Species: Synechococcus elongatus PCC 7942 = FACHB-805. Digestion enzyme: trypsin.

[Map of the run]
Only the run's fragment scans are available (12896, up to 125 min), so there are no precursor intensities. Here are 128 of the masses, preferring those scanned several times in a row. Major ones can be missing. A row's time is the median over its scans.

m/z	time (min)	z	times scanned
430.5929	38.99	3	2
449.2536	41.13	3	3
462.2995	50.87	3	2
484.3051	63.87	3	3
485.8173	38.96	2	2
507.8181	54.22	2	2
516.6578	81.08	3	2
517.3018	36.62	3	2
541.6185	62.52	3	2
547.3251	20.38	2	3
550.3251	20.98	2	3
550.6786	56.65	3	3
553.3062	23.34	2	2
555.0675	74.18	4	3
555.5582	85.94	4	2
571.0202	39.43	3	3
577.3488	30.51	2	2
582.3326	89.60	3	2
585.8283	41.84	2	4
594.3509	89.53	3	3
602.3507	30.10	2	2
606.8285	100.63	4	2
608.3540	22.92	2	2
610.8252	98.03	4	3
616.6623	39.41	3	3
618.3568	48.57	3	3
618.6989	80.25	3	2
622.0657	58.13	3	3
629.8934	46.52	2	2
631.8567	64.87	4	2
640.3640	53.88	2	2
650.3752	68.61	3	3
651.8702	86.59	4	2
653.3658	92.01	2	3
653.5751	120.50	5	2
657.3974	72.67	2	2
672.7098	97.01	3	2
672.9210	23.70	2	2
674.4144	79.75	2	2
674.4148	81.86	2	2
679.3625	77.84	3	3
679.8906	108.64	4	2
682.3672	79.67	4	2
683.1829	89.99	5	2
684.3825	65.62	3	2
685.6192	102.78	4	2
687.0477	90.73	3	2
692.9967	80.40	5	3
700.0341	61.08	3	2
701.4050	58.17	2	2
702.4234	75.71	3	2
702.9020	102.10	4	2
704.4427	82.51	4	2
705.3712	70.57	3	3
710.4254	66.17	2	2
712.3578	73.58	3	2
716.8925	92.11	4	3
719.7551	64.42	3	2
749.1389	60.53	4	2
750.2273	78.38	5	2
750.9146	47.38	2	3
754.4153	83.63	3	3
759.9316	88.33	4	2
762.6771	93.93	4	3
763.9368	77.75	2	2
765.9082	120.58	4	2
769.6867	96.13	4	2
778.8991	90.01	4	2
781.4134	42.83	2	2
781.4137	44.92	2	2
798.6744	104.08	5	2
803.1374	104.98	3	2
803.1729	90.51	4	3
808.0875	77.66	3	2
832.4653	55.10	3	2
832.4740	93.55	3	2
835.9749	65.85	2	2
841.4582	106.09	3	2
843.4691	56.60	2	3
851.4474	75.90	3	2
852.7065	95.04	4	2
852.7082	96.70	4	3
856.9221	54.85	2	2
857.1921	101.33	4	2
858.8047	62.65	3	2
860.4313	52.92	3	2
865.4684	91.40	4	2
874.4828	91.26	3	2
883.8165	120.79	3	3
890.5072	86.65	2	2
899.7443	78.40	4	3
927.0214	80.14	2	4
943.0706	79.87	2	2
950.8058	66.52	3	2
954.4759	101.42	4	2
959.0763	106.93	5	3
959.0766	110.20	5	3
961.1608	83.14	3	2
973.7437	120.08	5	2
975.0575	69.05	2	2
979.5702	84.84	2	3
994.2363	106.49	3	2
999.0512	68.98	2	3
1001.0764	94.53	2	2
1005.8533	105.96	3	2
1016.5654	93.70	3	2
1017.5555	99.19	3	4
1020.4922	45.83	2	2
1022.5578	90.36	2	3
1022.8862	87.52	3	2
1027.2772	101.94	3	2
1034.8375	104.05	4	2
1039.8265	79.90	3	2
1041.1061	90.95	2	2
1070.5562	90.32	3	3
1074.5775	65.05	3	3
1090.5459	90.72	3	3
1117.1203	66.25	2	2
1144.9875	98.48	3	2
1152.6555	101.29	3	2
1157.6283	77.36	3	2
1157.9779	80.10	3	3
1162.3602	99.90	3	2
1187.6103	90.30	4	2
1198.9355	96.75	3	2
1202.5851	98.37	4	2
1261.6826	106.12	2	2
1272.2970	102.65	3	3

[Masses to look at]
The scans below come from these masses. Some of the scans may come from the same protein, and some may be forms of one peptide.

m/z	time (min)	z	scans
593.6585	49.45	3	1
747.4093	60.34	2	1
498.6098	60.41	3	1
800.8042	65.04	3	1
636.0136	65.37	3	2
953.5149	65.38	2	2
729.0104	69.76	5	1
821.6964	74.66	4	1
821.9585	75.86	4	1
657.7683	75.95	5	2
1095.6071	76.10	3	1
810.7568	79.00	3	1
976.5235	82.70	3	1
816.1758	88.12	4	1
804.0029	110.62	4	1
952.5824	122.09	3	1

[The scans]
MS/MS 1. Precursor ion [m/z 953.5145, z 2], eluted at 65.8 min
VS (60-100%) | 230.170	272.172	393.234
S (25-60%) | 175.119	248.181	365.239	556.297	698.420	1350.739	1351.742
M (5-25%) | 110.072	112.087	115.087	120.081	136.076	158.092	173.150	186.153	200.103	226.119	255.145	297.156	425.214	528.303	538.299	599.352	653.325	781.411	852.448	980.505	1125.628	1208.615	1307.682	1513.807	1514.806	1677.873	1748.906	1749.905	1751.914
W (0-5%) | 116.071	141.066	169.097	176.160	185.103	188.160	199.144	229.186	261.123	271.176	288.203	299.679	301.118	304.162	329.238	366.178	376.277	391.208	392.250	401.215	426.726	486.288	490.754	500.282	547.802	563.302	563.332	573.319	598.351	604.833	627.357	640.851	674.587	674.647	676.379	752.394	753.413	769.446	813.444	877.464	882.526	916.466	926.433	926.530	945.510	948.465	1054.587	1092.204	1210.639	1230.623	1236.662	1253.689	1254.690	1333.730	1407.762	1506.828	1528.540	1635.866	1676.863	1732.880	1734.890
Likeliest peptide: [TMT6plex]-YYPQAQIDVVVEPR, probability 99%
Assigned peaks:
mz,ion
112.087,imm(R-NH3)
136.076,imm(Y)
158.092,y1-NH3
175.119,y1
199.144,internal VV
200.103,internal QA
226.119,internal PQ
230.170,cleaved tag
255.145,y2-NH3
261.123,internal YP
272.172,y2
297.156,internal PQA
365.239,a1
393.234,b1
401.215,y3
425.214,internal PQAQ
500.282,y4
528.303,a2
538.299,internal PQAQI
556.297,b2
599.352,y5
653.325,internal PQAQID
698.420,y6
753.413,a4
781.411,b4
813.444,y7
852.448,b5
926.530,y8
980.505,b6
1054.587,y9
1125.628,y10
1208.615,b8
1236.662,y11-NH3
1253.689,y11
1307.682,b9
1350.739,y12
1351.742,y12 isotope
1513.807,y13

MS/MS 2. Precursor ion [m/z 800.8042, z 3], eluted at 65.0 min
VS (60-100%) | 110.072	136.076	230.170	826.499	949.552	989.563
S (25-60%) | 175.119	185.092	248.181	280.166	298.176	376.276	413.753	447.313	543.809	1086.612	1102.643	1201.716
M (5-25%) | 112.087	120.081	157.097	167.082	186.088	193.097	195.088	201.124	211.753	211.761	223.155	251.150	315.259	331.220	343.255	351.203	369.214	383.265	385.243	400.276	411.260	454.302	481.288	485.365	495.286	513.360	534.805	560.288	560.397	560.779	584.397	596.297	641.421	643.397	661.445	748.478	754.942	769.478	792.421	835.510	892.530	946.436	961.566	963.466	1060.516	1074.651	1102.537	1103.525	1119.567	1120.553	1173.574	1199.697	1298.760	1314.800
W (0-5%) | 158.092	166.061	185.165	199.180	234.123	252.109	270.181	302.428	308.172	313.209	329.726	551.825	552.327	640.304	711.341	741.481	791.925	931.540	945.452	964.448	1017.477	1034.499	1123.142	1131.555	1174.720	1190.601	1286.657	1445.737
Likeliest peptide: [TMT6plex]-LGLAGQGYLVLHGGSSTLAK[TMT6plex], probability 99%
Assigned peaks:
mz,ion
110.072,imm(H)
136.076,imm(Y)
158.092,internal GQ-CO
186.088,internal GQ
195.088,internal HG
223.155,internal LH-CO
230.170,cleaved tag
251.150,internal LH
252.109,internal HGG
308.172,internal LHG
315.259,a1
343.255,b1
376.276,y1
400.276,b2
447.313,y2
485.365,a3
513.360,b3
534.805,y9-H2O++
543.809,y9++
560.397,y3
584.397,b4
641.421,b5
661.445,y4
741.481,a6
748.478,y5
754.942,b13++
769.478,b6
826.499,b7
835.510,y6
892.530,y7
931.540,y8-H2O
949.552,y8
961.566,a8
989.563,b8
1074.651,a9
1086.612,y9
1102.643,b9
1199.697,y10
1201.716,b10
1298.760,y11
1314.800,b11

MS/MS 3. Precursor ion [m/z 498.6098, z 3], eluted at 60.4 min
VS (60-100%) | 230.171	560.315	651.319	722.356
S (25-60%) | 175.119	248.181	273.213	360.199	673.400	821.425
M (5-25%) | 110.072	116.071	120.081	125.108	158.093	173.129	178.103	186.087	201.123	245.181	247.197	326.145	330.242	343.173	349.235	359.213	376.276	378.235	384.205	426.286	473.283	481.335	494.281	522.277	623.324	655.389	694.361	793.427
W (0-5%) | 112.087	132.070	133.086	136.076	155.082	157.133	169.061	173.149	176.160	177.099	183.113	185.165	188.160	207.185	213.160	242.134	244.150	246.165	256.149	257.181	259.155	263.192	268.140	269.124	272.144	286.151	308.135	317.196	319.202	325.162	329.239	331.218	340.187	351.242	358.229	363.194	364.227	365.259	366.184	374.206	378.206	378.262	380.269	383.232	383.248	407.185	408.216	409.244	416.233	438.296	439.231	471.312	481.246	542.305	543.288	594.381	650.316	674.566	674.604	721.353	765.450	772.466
Likeliest peptide: [TMT6plex]-EYEAVLSLGQR, probability 99%
Assigned peaks:
mz,ion
112.087,imm(R-NH3)
136.076,imm(Y)
158.093,y1-NH3
173.129,internal LS-CO
175.119,y1
183.113,internal LS-H2O
185.165,internal VL-CO
186.087,internal GQ
201.123,internal LS
213.160,internal VL
230.171,cleaved tag
272.144,y5-NH3++
286.151,y2-NH3
331.218,a1
343.173,y3-NH3
359.213,b1
360.199,y3
473.283,y4
494.281,a2
522.277,b2
542.305,y5-H2O
543.288,y5-NH3
560.315,y5
623.324,a3
651.319,b3
655.389,y6-H2O
673.400,y6
694.361,a4
722.356,b4
772.466,y7
793.427,a5
821.425,b5

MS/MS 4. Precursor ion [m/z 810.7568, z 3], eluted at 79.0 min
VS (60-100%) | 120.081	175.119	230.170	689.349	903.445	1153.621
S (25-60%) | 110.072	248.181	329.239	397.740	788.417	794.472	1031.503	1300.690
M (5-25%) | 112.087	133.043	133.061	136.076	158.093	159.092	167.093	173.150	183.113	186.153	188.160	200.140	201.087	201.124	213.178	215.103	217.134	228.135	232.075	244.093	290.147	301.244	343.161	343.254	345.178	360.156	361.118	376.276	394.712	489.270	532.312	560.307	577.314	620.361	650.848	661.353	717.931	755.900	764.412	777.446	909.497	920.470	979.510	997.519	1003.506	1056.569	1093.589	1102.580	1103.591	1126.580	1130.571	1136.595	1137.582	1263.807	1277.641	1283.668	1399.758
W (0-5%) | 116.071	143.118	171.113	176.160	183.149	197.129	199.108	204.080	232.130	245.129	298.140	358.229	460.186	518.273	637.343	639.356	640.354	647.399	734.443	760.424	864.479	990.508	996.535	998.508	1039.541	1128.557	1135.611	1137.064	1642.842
Likeliest peptide: [TMT6plex]-VC[Carbamidomethyl]AEVDQVFPFDFK[TMT6plex]DR, probability 99%
Assigned peaks:
mz,ion
112.087,imm(R-NH3)
120.081,imm(F)
133.043,imm(C(cam))
158.093,y1-NH3
175.119,y1
200.140,internal QV-CO
201.087,internal AE
204.080,internal C[Carbamidomethyl]A-CO
215.103,internal VD
217.134,internal FP-CO
228.135,internal QV
230.170,cleaved tag
232.075,internal C[Carbamidomethyl]A
244.093,internal DQ
245.129,internal FP
290.147,y2
301.244,a1
329.239,b1
343.161,internal VDQ
360.156,internal PFD
361.118,internal C[Carbamidomethyl]AE
397.740,y4++
460.186,internal C[Carbamidomethyl]AEV
489.270,b2
532.312,a3
560.307,b3
577.314,y7++
620.361,internal DFK[TMT6plex]
647.399,y3
650.848,y8++
661.353,a4
689.349,b4
755.900,y10-NH3++
760.424,a5
764.412,y10++
777.446,y4-NH3
788.417,b5
794.472,y4
864.479,internal PFDFK[TMT6plex]
903.445,b6
909.497,y5
979.510,internal PFDFK[TMT6plex]D
1003.506,a7
1031.503,b7
1039.541,y6-NH3
1056.569,y6
1102.580,a8
1103.591,a8 isotope
1130.571,b8
1135.611,y7-H2O
1136.595,y7-NH3
1153.621,y7
1277.641,b9
1283.668,y8-NH3
1300.690,y8
1399.758,y9
1642.842,y11

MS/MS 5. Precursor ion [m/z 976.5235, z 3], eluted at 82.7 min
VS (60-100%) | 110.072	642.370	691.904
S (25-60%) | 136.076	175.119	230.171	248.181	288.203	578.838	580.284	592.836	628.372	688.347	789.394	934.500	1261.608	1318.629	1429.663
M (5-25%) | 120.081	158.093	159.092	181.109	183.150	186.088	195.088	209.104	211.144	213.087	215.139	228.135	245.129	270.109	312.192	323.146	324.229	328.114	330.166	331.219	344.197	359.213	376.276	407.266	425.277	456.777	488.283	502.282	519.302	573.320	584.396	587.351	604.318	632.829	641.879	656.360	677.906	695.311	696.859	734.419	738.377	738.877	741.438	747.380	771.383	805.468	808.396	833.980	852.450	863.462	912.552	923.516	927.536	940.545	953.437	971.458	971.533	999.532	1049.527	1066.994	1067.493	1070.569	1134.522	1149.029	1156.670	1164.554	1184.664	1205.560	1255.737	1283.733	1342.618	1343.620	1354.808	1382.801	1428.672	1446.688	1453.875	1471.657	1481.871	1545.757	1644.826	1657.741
Likeliest peptide: [TMT6plex]-EQRPSLPFVVVQGPDDAEFVAELR, probability 99%
Assigned peaks:
mz,ion
120.081,imm(F)
158.093,y1-NH3
175.119,y1
183.150,internal LP-CO
186.088,internal QG
211.144,internal LP
213.087,internal PD
228.135,internal VQ
230.171,cleaved tag
245.129,internal PF
270.109,internal GPD
288.203,y2
328.114,internal PDD
331.219,a1
344.197,internal PFV
359.213,b1
488.283,y4
519.302,b7++
587.351,y5
592.836,b8++
642.370,b9++
691.904,b10++
734.419,y6
741.438,b11++
805.468,b12++
833.980,b13++
863.462,y7
912.552,a6
923.516,b6-NH3
934.500,y8
940.545,b6
1049.527,y9
1156.670,a8
1164.554,y10
1184.664,b8
1255.737,a9
1261.608,y11
1283.733,b9
1318.629,y12
1354.808,a10
1382.801,b10
1428.672,y13-H2O
1429.663,y13-NH3
1446.688,y13
1453.875,a11
1481.871,b11
1545.757,y14
1644.826,y15
Probable co-eluting peptide: [TMT6plex]-TGNADTPIAHGQTPLLTIDVWEHAYYLDYQNR, 4+, precursor 976.24. Ions: b3 502.282, b4 573.320, y4 580.284, b5 688.347, y5 695.311, b6 789.394, y6 808.396, y7 971.458, b8 999.532, b9 1070.569, y8 1134.522, y9 1205.560, y10 1342.618, y11 1471.657, y12 1657.741

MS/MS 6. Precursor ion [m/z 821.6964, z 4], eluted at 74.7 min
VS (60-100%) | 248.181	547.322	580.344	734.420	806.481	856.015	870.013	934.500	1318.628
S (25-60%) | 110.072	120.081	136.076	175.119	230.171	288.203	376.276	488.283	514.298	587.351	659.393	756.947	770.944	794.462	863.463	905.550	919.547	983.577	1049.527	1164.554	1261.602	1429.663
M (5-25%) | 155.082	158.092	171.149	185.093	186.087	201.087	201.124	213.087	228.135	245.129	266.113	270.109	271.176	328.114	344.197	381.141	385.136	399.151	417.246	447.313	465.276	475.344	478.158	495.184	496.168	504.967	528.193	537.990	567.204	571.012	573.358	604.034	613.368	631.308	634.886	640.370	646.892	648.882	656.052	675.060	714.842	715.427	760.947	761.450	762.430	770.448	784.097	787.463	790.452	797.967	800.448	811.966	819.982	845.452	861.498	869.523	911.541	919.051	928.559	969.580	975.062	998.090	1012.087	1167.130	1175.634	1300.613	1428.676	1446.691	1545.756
Against scan 5, the neutral mass is about 356.21 Da heavier. Shared peaks include that scan's y7, y8, y9, y10, y11, y12, y13 and y14. Moved by the same mass, divided by the ion's charge: scan 5's b1 to 715.427 (b4 here), b8++ to 770.944 (b11++ here), b10++ to 870.013 (b13++ here), b11++ to 919.547 (b14++ here), b12++ to 983.577 (b15++ here).
Likeliest peptide: [TMT6plex]-SIREQRPSLPFVVVQGPDDAEFVAELR, probability 99%
Assigned peaks:
mz,ion
120.081,imm(F)
155.082,internal GP
158.092,y1-NH3
175.119,y1
185.093,internal PS
186.087,internal QG
201.087,internal AE
201.124,internal SL
213.087,internal PD
228.135,internal VQ
230.171,cleaved tag
245.129,internal PF
270.109,internal GPD
271.176,y2-NH3
288.203,y2
328.114,internal PDD
344.197,internal PFV
385.136,internal GPDD
399.151,internal PDDA
417.246,y3
465.276,b10+++
488.283,y4
514.298,b11+++
528.193,internal PDDAE
547.322,b12+++
580.344,b13+++
587.351,y5
613.368,b14+++
631.308,y11++
640.370,b9-NH3++
648.882,b9++
656.052,b15+++
675.060,b16+++
714.842,y13-H2O++
715.427,b4
734.420,y6
762.430,b11-NH3++
770.944,b11++
784.097,b19+++
811.966,b12-NH3++
845.452,y7-H2O
861.498,b13-NH3++
863.463,y7
870.013,b13++
919.547,b14++
934.500,y8
975.062,b15-NH3++
983.577,b15++
1012.087,b16++
1049.527,y9
1164.554,y10
1167.130,b19-NH3++
1175.634,b19++
1261.602,y11
1300.613,y12-H2O
1318.628,y12
1428.676,y13-H2O
1429.663,y13-NH3
1446.691,y13
1545.756,y14

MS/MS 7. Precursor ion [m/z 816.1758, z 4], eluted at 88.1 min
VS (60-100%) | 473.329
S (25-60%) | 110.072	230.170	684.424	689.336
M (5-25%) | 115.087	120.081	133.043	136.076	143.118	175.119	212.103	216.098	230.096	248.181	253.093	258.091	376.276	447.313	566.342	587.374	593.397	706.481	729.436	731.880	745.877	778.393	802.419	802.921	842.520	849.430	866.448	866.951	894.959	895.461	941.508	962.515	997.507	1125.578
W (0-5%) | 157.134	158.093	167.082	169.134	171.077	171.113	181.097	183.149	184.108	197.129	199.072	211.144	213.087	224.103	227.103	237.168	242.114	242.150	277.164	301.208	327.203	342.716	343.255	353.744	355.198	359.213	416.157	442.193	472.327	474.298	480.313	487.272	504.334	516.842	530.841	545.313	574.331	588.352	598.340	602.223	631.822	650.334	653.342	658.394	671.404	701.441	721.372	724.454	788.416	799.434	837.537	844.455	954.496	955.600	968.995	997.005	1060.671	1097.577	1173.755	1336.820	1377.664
Likeliest peptide: [TMT6plex]-EQYAGALYHDLLQGFGINTPC[Carbamidomethyl]PNPK[TMT6plex], probability 99%
Assigned peaks:
mz,ion
110.072,imm(H)
120.081,imm(F)
133.043,imm(C(cam))
136.076,imm(Y)
143.118,internal GI-CO
171.113,internal GI
184.108,internal PN-CO
212.103,internal PN
216.098,internal NT
230.096,internal PC[Carbamidomethyl]-CO
230.170,cleaved tag
237.168,y2++
242.150,internal LQ
253.093,internal HD
258.091,internal PC[Carbamidomethyl]
342.716,y4++
359.213,b1
376.276,y1
416.157,internal YHD
473.329,y2
487.272,b2
587.374,y3
631.822,b9++
650.334,b3
684.424,y4
689.336,b10++
721.372,b4
745.877,b11++
778.393,b5
802.419,b12++
802.921,b12++ isotope
844.455,y5
849.430,b6
866.448,b13++
866.951,b13++ isotope
894.959,b14++
895.461,b14++ isotope
941.508,y6
962.515,b7
997.005,b16++
997.507,b16++ isotope
1097.577,a8
1125.578,b8
1377.664,b10

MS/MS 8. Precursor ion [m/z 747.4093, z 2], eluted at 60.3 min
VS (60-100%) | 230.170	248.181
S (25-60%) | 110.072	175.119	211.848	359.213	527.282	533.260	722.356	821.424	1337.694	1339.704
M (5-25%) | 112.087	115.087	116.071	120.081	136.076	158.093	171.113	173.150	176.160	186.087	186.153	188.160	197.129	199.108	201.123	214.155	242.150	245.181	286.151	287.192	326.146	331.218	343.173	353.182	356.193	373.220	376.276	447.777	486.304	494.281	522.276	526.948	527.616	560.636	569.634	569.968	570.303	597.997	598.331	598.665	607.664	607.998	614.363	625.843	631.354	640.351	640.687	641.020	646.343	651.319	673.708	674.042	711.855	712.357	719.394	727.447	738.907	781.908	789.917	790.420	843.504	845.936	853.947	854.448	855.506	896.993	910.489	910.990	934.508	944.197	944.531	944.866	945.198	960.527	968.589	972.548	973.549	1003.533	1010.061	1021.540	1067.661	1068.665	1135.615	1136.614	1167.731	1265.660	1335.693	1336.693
The same neutral mass as scan 3, in a different charge state and at about the same time. Recurring here: that scan's b1, b2, b3, b4, b5 and y1.
Likeliest peptide: [TMT6plex]-EYEAVLSLGQR, probability 99%
Assigned peaks:
mz,ion
112.087,imm(R-NH3)
136.076,imm(Y)
158.093,y1-NH3
175.119,y1
230.170,cleaved tag
286.151,y2-NH3
331.218,a1
343.173,y3-NH3
359.213,b1
494.281,a2
522.276,b2
651.319,b3
722.356,b4
821.424,b5
843.504,y8
934.508,b6
972.548,y9
973.549,y9 isotope
1003.533,b7-H2O
1021.540,b7
1135.615,y10

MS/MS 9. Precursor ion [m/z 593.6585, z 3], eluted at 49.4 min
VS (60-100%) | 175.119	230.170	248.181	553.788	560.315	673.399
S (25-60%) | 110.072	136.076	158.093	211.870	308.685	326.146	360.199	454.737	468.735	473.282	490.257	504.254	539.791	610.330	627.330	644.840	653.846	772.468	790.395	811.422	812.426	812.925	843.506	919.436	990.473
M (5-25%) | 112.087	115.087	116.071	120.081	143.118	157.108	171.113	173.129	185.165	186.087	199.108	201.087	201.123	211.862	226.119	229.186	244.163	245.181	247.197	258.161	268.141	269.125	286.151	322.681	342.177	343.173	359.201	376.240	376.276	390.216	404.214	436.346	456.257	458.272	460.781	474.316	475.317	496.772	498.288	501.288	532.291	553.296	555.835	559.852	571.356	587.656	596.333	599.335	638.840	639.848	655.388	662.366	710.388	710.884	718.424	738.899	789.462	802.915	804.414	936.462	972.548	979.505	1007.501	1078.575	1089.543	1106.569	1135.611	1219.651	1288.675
Compared with scan 3, the neutral mass is about 285.15 Da heavier. The peaks in common include scan 3's y1, y3, y4, y5, y6 and y7. Moved by the same mass: that scan's b3 to 936.462 (b5 here), b4 to 1007.501 (b6 here), b5 to 1106.569 (b7 here).
Likeliest peptide: [TMT6plex]-EREYEAVLSLGQR, probability 99%
Assigned peaks:
mz,ion
112.087,imm(R-NH3)
136.076,imm(Y)
143.118,internal AV-CO
157.108,y1-H2O
158.093,y1-NH3
171.113,internal AV
173.129,internal LS-CO
175.119,y1
186.087,internal GQ
201.087,internal EA
201.123,internal LS
230.170,cleaved tag
258.161,b2++
286.151,y2-NH3
322.681,b3++
343.173,y3-NH3
360.199,y3
404.214,b4++
456.257,y4-NH3
468.735,b5++
473.282,y4
498.288,b2-NH3
504.254,b6++
553.788,b7++
560.315,y5
587.656,precursor-H2O+++
610.330,b8++
627.330,b3-NH3
644.840,b9-H2O++
653.846,b9++
655.388,y6-H2O
673.399,y6
710.388,b10++
710.884,y12++
738.899,b11++
772.468,y7
790.395,b4-NH3
843.506,y8
919.436,b5-NH3
936.462,b5
972.548,y9
979.505,a6
990.473,b6-NH3
1007.501,b6
1078.575,a7
1089.543,b7-NH3
1106.569,b7
1135.611,y10
1219.651,b8
1288.675,b9-H2O

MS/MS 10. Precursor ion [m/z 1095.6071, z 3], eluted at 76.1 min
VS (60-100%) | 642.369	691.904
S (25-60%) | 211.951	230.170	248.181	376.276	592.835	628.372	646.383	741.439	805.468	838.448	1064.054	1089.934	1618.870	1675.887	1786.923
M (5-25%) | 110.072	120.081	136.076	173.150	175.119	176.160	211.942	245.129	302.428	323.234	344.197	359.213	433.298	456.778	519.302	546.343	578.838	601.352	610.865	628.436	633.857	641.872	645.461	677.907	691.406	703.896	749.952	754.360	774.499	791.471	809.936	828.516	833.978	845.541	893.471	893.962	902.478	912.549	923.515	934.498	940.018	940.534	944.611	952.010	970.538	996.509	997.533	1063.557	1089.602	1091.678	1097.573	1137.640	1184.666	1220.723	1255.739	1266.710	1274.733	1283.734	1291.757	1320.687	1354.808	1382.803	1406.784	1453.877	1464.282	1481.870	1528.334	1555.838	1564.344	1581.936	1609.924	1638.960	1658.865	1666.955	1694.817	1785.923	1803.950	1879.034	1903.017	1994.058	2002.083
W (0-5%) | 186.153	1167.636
Compared with scan 5, the neutral mass is about 357.25 Da heavier. Recurring here: scan 5's b9, b9++, b10, b10++, b11, b11++, b12++ and b13++. Moved by the same mass: scan 5's y2 to 645.461 (y3 here), y4 to 845.541 (y5 here), y5 to 944.611 (y6 here), y6 to 1091.678 (y7 here), y7 to 1220.723 (y8 here).
Likeliest peptide: [TMT6plex]-EQRPSLPFVVVQGPDDAEFVAELRK[TMT6plex], probability 99%
Assigned peaks:
mz,ion
120.081,imm(F)
230.170,cleaved tag
245.129,internal PF
323.234,y3++
344.197,internal PFV
359.213,b1
376.276,y1
519.302,b7++
546.343,y7++
592.835,b8++
610.865,y8++
628.436,y3-NH3
633.857,b9-NH3++
642.369,b9++
645.461,y3
646.383,y9++
691.904,b10++
703.896,y10++
741.439,b11++
774.499,y4
805.468,b12++
809.936,y12++
828.516,y5-NH3
833.978,b13++
838.448,y13++
845.541,y5
893.471,y14-H2O++
893.962,y14-NH3++
902.478,y14++
912.549,a6
923.515,b6-NH3
940.018,b15++
940.534,b6
944.611,y6
952.010,y15++
997.533,b16++
1089.602,precursor-H2O+++
1089.934,precursor-NH3+++
1091.678,y7
1097.573,b18++
1167.636,b8-NH3
1184.666,b8
1220.723,y8
1255.739,a9
1266.710,b9-NH3
1274.733,y9-NH3
1283.734,b9
1291.757,y9
1320.687,b22++
1354.808,a10
1382.803,b10
1406.784,y10
1453.877,a11
1481.870,b11
1581.936,a12
1609.924,b12
1618.870,y12
1638.960,a13
1658.865,y13-NH3
1666.955,b13
1675.887,y13
1785.923,y14-H2O
1786.923,y14-NH3
1803.950,y14
1879.034,b15
1903.017,y15
1994.058,b16
2002.083,y16

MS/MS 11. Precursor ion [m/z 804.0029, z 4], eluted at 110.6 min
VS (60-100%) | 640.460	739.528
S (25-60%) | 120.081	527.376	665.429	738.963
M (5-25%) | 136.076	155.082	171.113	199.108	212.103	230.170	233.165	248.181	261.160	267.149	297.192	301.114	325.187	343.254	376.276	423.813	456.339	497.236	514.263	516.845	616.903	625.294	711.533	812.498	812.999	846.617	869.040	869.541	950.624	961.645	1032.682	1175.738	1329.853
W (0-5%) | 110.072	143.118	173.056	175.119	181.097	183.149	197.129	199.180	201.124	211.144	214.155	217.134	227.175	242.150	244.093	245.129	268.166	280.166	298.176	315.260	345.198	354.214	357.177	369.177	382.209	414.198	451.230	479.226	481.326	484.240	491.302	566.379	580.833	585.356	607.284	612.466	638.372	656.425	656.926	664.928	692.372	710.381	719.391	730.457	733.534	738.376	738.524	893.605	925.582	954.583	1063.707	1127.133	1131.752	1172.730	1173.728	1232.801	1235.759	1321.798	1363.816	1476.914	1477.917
Likeliest peptide: [TMT6plex]-ILALVPGGIGDQILFFPTVADLK[TMT6plex]K[TMT6plex], probability 90%
Assigned peaks:
mz,ion
120.081,imm(F)
143.118,internal GI-CO
155.082,internal PG
171.113,internal GI
173.056,internal GD
181.097,internal PT-H2O
197.129,internal VP
199.108,internal PT
199.180,internal IL-CO
201.124,internal TV
212.103,internal PGG
214.155,internal QI-CO
217.134,internal FP-CO
227.175,internal IL
230.170,cleaved tag
233.165,internal LF-CO
242.150,internal QI
244.093,internal DQ
245.129,internal FP
261.160,internal LF
280.166,internal PTV-H2O
298.176,internal PTV
301.114,internal GDQ
315.260,a1
325.187,internal PGGI
343.254,b1
357.177,internal DQI
376.276,y1
382.209,internal PGGIG
414.198,internal IGDQ
423.813,y3++
456.339,b2
481.326,y4++
484.240,internal PTVAD
497.236,internal PGGIGD
516.845,y5++
527.376,b3
566.379,y6++
612.466,a4
616.903,y7++
640.460,b4
656.425,y8-H2O++
656.926,y8-H2O++ isotope
665.429,y8++
711.533,a5
730.457,y9-NH3++
733.534,y2
738.963,y9++
739.528,b5
812.498,y10++
812.999,y10++ isotope
846.617,y3
869.040,y11++
869.541,y11++ isotope
893.605,b7
925.582,y12++
950.624,b8
961.645,y4
1032.682,y5
1063.707,b9
1131.752,y6
1232.801,y7
1235.759,b11
1329.853,y8
1363.816,b12

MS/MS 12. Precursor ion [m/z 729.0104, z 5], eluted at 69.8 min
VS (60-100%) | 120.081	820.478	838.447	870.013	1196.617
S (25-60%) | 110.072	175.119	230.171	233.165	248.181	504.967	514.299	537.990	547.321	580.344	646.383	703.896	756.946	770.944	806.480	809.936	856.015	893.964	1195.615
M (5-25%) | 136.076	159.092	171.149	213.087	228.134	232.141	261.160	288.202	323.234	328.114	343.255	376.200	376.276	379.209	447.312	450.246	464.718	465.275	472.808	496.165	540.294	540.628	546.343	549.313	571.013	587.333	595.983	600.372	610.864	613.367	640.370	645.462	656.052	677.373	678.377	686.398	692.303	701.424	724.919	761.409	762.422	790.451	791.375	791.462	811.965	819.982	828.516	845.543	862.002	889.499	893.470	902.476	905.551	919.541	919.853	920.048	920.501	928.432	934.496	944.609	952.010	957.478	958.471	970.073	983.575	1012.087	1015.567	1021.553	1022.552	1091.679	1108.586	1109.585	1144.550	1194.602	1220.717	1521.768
Compared with scan 10, this peptide measures about 356.22 Da heavier. Recurring here: scan 10's y8, y8++, y9++, y10++, y12++, y13++, y14++ and y15++. Moved by the same mass, divided by the ion's charge: that scan's b8++ to 770.944 (b11++ here), b9++ to 820.478 (b12++ here), b10++ to 870.013 (b13++ here), b11++ to 919.541 (b14++ here), b12++ to 983.575 (b15++ here).
Likeliest peptide: [TMT6plex]-SIREQRPSLPFVVVQGPDDAEFVAELRK[TMT6plex], probability 99%
Assigned peaks:
mz,ion
120.081,imm(F)
213.087,internal PD
228.134,internal VQ
230.171,cleaved tag
323.234,y3++
328.114,internal PDD
376.276,y1
465.275,b10+++
472.808,y6++
514.299,b11+++
540.294,y12+++
540.628,y12+++ isotope
546.343,y7++
547.321,b12+++
580.344,b13+++
610.864,y8++
613.367,b14+++
640.370,b9-NH3++
645.462,y3
646.383,y9++
656.052,b15+++
703.896,y10++
761.409,y11++
770.944,b11++
809.936,y12++
811.965,b12-NH3++
820.478,b12++
828.516,y5-NH3
838.447,y13++
845.543,y5
870.013,b13++
893.470,y14-H2O++
893.964,y14-NH3++
902.476,y14++
919.541,b14++
920.048,b14++ isotope
944.609,y6
952.010,y15++
983.575,b15++
1012.087,b16++
1091.679,y7
1220.717,y8

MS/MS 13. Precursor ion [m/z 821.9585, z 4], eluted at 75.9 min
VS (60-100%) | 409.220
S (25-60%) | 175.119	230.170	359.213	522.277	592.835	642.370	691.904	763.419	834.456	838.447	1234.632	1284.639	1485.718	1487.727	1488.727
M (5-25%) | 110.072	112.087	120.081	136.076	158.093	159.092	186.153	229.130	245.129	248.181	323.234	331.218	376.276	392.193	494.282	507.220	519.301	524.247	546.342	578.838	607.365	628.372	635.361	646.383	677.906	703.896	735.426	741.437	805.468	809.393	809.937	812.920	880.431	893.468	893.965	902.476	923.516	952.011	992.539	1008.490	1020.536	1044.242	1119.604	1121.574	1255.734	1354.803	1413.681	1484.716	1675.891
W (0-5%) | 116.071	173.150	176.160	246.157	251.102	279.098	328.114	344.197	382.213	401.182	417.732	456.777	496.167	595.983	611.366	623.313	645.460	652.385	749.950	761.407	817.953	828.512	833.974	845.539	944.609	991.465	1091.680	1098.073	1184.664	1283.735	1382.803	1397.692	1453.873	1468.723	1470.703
Same neutral mass as scan 10, at another charge and at about the same time. Recurring here: that scan's y7++, y9++, y10++, y12++, y13, y13++, y14++ and y15++.
Likeliest peptide: [TMT6plex]-EQRPSLPFVVVQGPDDAEFVAELRK[TMT6plex], probability 99%
Assigned peaks:
mz,ion
112.087,imm(R-NH3)
120.081,imm(F)
230.170,cleaved tag
323.234,y3++
328.114,internal PDD
331.218,a1
344.197,internal PFV
359.213,b1
376.276,y1
519.301,b7++
546.342,y7++
592.835,b8++
642.370,b9++
645.460,y3
646.383,y9++
691.904,b10++
703.896,y10++
741.437,b11++
761.407,y11++
805.468,b12++
809.937,y12++
828.512,y5-NH3
833.974,b13++
838.447,y13++
845.539,y5
893.468,y14-H2O++
893.965,y14-NH3++
902.476,y14++
923.516,b6-NH3
944.609,y6
952.011,y15++
992.539,y16-H2O++
1091.680,y7
1184.664,b8
1255.734,a9
1283.735,b9
1354.803,a10
1382.803,b10
1675.891,y13

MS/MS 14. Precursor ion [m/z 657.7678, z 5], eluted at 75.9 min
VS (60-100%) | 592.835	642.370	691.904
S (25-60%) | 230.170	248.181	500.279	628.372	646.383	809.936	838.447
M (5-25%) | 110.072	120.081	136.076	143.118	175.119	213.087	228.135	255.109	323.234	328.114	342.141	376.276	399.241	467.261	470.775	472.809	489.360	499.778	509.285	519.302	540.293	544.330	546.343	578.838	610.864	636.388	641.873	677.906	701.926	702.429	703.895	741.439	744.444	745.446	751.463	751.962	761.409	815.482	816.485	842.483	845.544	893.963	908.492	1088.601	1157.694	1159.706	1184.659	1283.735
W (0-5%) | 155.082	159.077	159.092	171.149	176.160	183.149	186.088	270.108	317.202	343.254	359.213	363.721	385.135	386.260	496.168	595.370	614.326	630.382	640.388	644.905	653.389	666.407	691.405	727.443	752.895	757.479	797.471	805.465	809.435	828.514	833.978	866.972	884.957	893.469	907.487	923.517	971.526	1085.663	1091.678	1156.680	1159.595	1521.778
Same neutral mass as scan 13, at another charge and at about the same time. Shared peaks include scan 13's y5, y7, y7++, y9++, y10++, y11++, y12++ and y13++.
Likeliest peptide: [TMT6plex]-EQRPSLPFVVVQGPDDAEFVAELRK[TMT6plex], probability 98%
Assigned peaks:
mz,ion
120.081,imm(F)
155.082,internal GP
186.088,internal QG
213.087,internal PD
228.135,internal VQ
230.170,cleaved tag
270.108,internal GPD
323.234,y3++
328.114,internal PDD
359.213,b1
376.276,y1
385.135,internal GPDD
470.775,b6++
472.809,y6++
519.302,b7++
540.293,y12+++
546.343,y7++
592.835,b8++
610.864,y8++
642.370,b9++
646.383,y9++
691.904,b10++
703.895,y10++
741.439,b11++
752.895,y11-NH3++
757.479,y4-NH3
761.409,y11++
805.465,b12++
809.936,y12++
828.514,y5-NH3
833.978,b13++
838.447,y13++
845.544,y5
893.469,y14-H2O++
893.963,y14-NH3++
923.517,b6-NH3
1091.678,y7
1184.659,b8
1283.735,b9

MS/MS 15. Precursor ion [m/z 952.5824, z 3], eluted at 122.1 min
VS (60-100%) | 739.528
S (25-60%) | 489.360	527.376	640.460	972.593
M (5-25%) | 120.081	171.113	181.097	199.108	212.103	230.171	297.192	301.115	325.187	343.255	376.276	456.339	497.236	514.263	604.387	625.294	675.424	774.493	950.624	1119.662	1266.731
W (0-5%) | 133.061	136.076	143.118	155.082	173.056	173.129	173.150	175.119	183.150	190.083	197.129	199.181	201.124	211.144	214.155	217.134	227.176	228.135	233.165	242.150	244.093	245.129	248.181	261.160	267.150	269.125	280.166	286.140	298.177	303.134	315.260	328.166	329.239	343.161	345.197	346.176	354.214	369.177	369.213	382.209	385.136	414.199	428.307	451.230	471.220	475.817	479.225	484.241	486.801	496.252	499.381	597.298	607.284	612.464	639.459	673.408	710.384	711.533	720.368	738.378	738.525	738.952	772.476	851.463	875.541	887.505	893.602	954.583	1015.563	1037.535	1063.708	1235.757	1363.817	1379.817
Relative to scan 11, this peptide measures about 357.26 Da lighter. Recurring here: that scan's b4, b5, b7, b8, b9, b11, b12 and y1. Shifted by that mass: that scan's y3 to 489.360 (y2 here), y4 to 604.387 (y3 here), y5 to 675.424 (y4 here), y6 to 774.493 (y5 here), y7 to 875.541 (y6 here).
Likeliest peptide: [TMT6plex]-ILALVPGGIGDQILFFPTVADLK[TMT6plex], probability 90%
Assigned peaks:
mz,ion
120.081,imm(F)
143.118,internal GI-CO
155.082,internal PG
171.113,internal GI
173.056,internal GD
173.129,internal TV-CO
181.097,internal PT-H2O
197.129,internal VP
199.108,internal PT
199.181,internal IL-CO
201.124,internal TV
212.103,internal PGG
214.155,internal QI-CO
217.134,internal FP-CO
227.176,internal IL
228.135,internal GGI
230.171,cleaved tag
233.165,internal LF-CO
242.150,internal QI
244.093,internal DQ
245.129,internal FP
261.160,internal LF
280.166,internal PTV-H2O
286.140,internal IGD
298.177,internal PTV
301.115,internal GDQ
315.260,a1
325.187,internal PGGI
328.166,internal FPT-H2O
343.161,internal GIGD
343.255,b1
346.176,internal FPT
369.213,internal PTVA
376.276,y1
382.209,internal PGGIG
414.199,internal IGDQ
456.339,b2
484.241,internal PTVAD
486.801,y7++
489.360,y2
497.236,internal PGGIGD
499.381,a3
527.376,b3
604.387,y3
612.464,a4
640.460,b4
675.424,y4
711.533,a5
739.528,b5
774.493,y5
875.541,y6
893.602,b7
950.624,b8
954.583,y7-H2O
972.593,y7
1063.708,b9
1119.662,y8
1235.757,b11
1266.731,y9
1363.817,b12
1379.817,y10

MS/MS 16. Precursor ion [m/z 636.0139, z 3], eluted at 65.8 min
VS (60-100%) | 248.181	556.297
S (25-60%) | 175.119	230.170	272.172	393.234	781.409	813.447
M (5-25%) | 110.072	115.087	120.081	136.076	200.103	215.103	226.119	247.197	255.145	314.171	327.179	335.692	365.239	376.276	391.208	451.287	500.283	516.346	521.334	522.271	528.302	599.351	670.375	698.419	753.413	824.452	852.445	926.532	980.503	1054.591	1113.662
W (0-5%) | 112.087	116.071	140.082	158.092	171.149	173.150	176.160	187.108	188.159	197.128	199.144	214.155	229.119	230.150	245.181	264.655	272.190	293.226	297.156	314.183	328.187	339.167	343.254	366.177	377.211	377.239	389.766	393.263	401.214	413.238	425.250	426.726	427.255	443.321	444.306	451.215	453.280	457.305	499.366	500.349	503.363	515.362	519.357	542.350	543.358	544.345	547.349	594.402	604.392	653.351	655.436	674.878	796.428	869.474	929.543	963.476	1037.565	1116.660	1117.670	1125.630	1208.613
The same neutral mass as scan 1, in a different charge state and at about the same time. The peaks in common include scan 1's y3, y4, y5, y6, y7, y8, y9 and y10.
Likeliest peptide: [TMT6plex]-YYPQAQIDVVVEPR, probability 99%
Assigned peaks:
mz,ion
112.087,imm(R-NH3)
136.076,imm(Y)
158.092,y1-NH3
171.149,internal VV-CO
175.119,y1
187.108,internal DV-CO
199.144,internal VV
200.103,internal QA
215.103,internal DV
226.119,internal PQ
229.119,internal ID
230.170,cleaved tag
255.145,y2-NH3
272.172,y2
297.156,internal PQA
314.171,internal DVV
328.187,internal IDV
365.239,a1
393.234,b1
401.214,y3
413.238,internal DVVV
427.255,internal IDVV
500.283,y4
528.302,a2
556.297,b2
599.351,y5
653.351,b3
698.419,y6
753.413,a4
781.409,b4
796.428,y7-NH3
813.447,y7
824.452,a5
852.445,b5
926.532,y8
963.476,b6-NH3
980.503,b6
1037.565,y9-NH3
1054.591,y9
1125.630,y10
1208.613,b8

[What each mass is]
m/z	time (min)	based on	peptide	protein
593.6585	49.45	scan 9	[TMT6plex]-EREYEAVLSLGQR	Uncharacterized protein (Q31QF5)
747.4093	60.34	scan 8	[TMT6plex]-EYEAVLSLGQR	Uncharacterized protein (Q31QF5)
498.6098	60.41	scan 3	[TMT6plex]-EYEAVLSLGQR	Uncharacterized protein (Q31QF5)
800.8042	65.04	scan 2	[TMT6plex]-LGLAGQGYLVLHGGSSTLAK[TMT6plex]	Uncharacterized protein (Q31QF5)
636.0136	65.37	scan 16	[TMT6plex]-YYPQAQIDVVVEPR	Uncharacterized protein (Q31QF5)
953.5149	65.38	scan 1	[TMT6plex]-YYPQAQIDVVVEPR	Uncharacterized protein (Q31QF5)
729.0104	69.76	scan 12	[TMT6plex]-SIREQRPSLPFVVVQGPDDAEFVAELRK[TMT6plex]	Uncharacterized protein (Q31QF5)
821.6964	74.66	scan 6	[TMT6plex]-SIREQRPSLPFVVVQGPDDAEFVAELR	Uncharacterized protein (Q31QF5)
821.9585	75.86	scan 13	[TMT6plex]-EQRPSLPFVVVQGPDDAEFVAELRK[TMT6plex]	Uncharacterized protein (Q31QF5)
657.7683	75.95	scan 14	[TMT6plex]-EQRPSLPFVVVQGPDDAEFVAELRK[TMT6plex]	Uncharacterized protein (Q31QF5)
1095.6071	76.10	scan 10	[TMT6plex]-EQRPSLPFVVVQGPDDAEFVAELRK[TMT6plex]	Uncharacterized protein (Q31QF5)
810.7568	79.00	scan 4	[TMT6plex]-VC[Carbamidomethyl]AEVDQVFPFDFK[TMT6plex]DR	Uncharacterized protein (Q31QF5)
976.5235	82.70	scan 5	[TMT6plex]-EQRPSLPFVVVQGPDDAEFVAELR	Uncharacterized protein (Q31QF5)
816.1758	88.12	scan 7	[TMT6plex]-EQYAGALYHDLLQGFGINTPC[Carbamidomethyl]PNPK[TMT6plex]	Uncharacterized protein (Q31QF5)
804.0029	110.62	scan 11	[TMT6plex]-ILALVPGGIGDQILFFPTVADLK[TMT6plex]K[TMT6plex]	Uncharacterized protein (Q31QF5)
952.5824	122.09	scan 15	[TMT6plex]-ILALVPGGIGDQILFFPTVADLK[TMT6plex]	Uncharacterized protein (Q31QF5)

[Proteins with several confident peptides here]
- Scans 1, 2, 3, 4, 5, 6, 7, 8, 9, 10, 11, 12, 13, 14, 15 and 16: 12 peptides of Uncharacterized protein (Synpcc7942_0682, Q31QF5). These scans cover residues 3-40, 47-62, 77-89, 124-148, 166-185 and 204-231 of its 319 residues.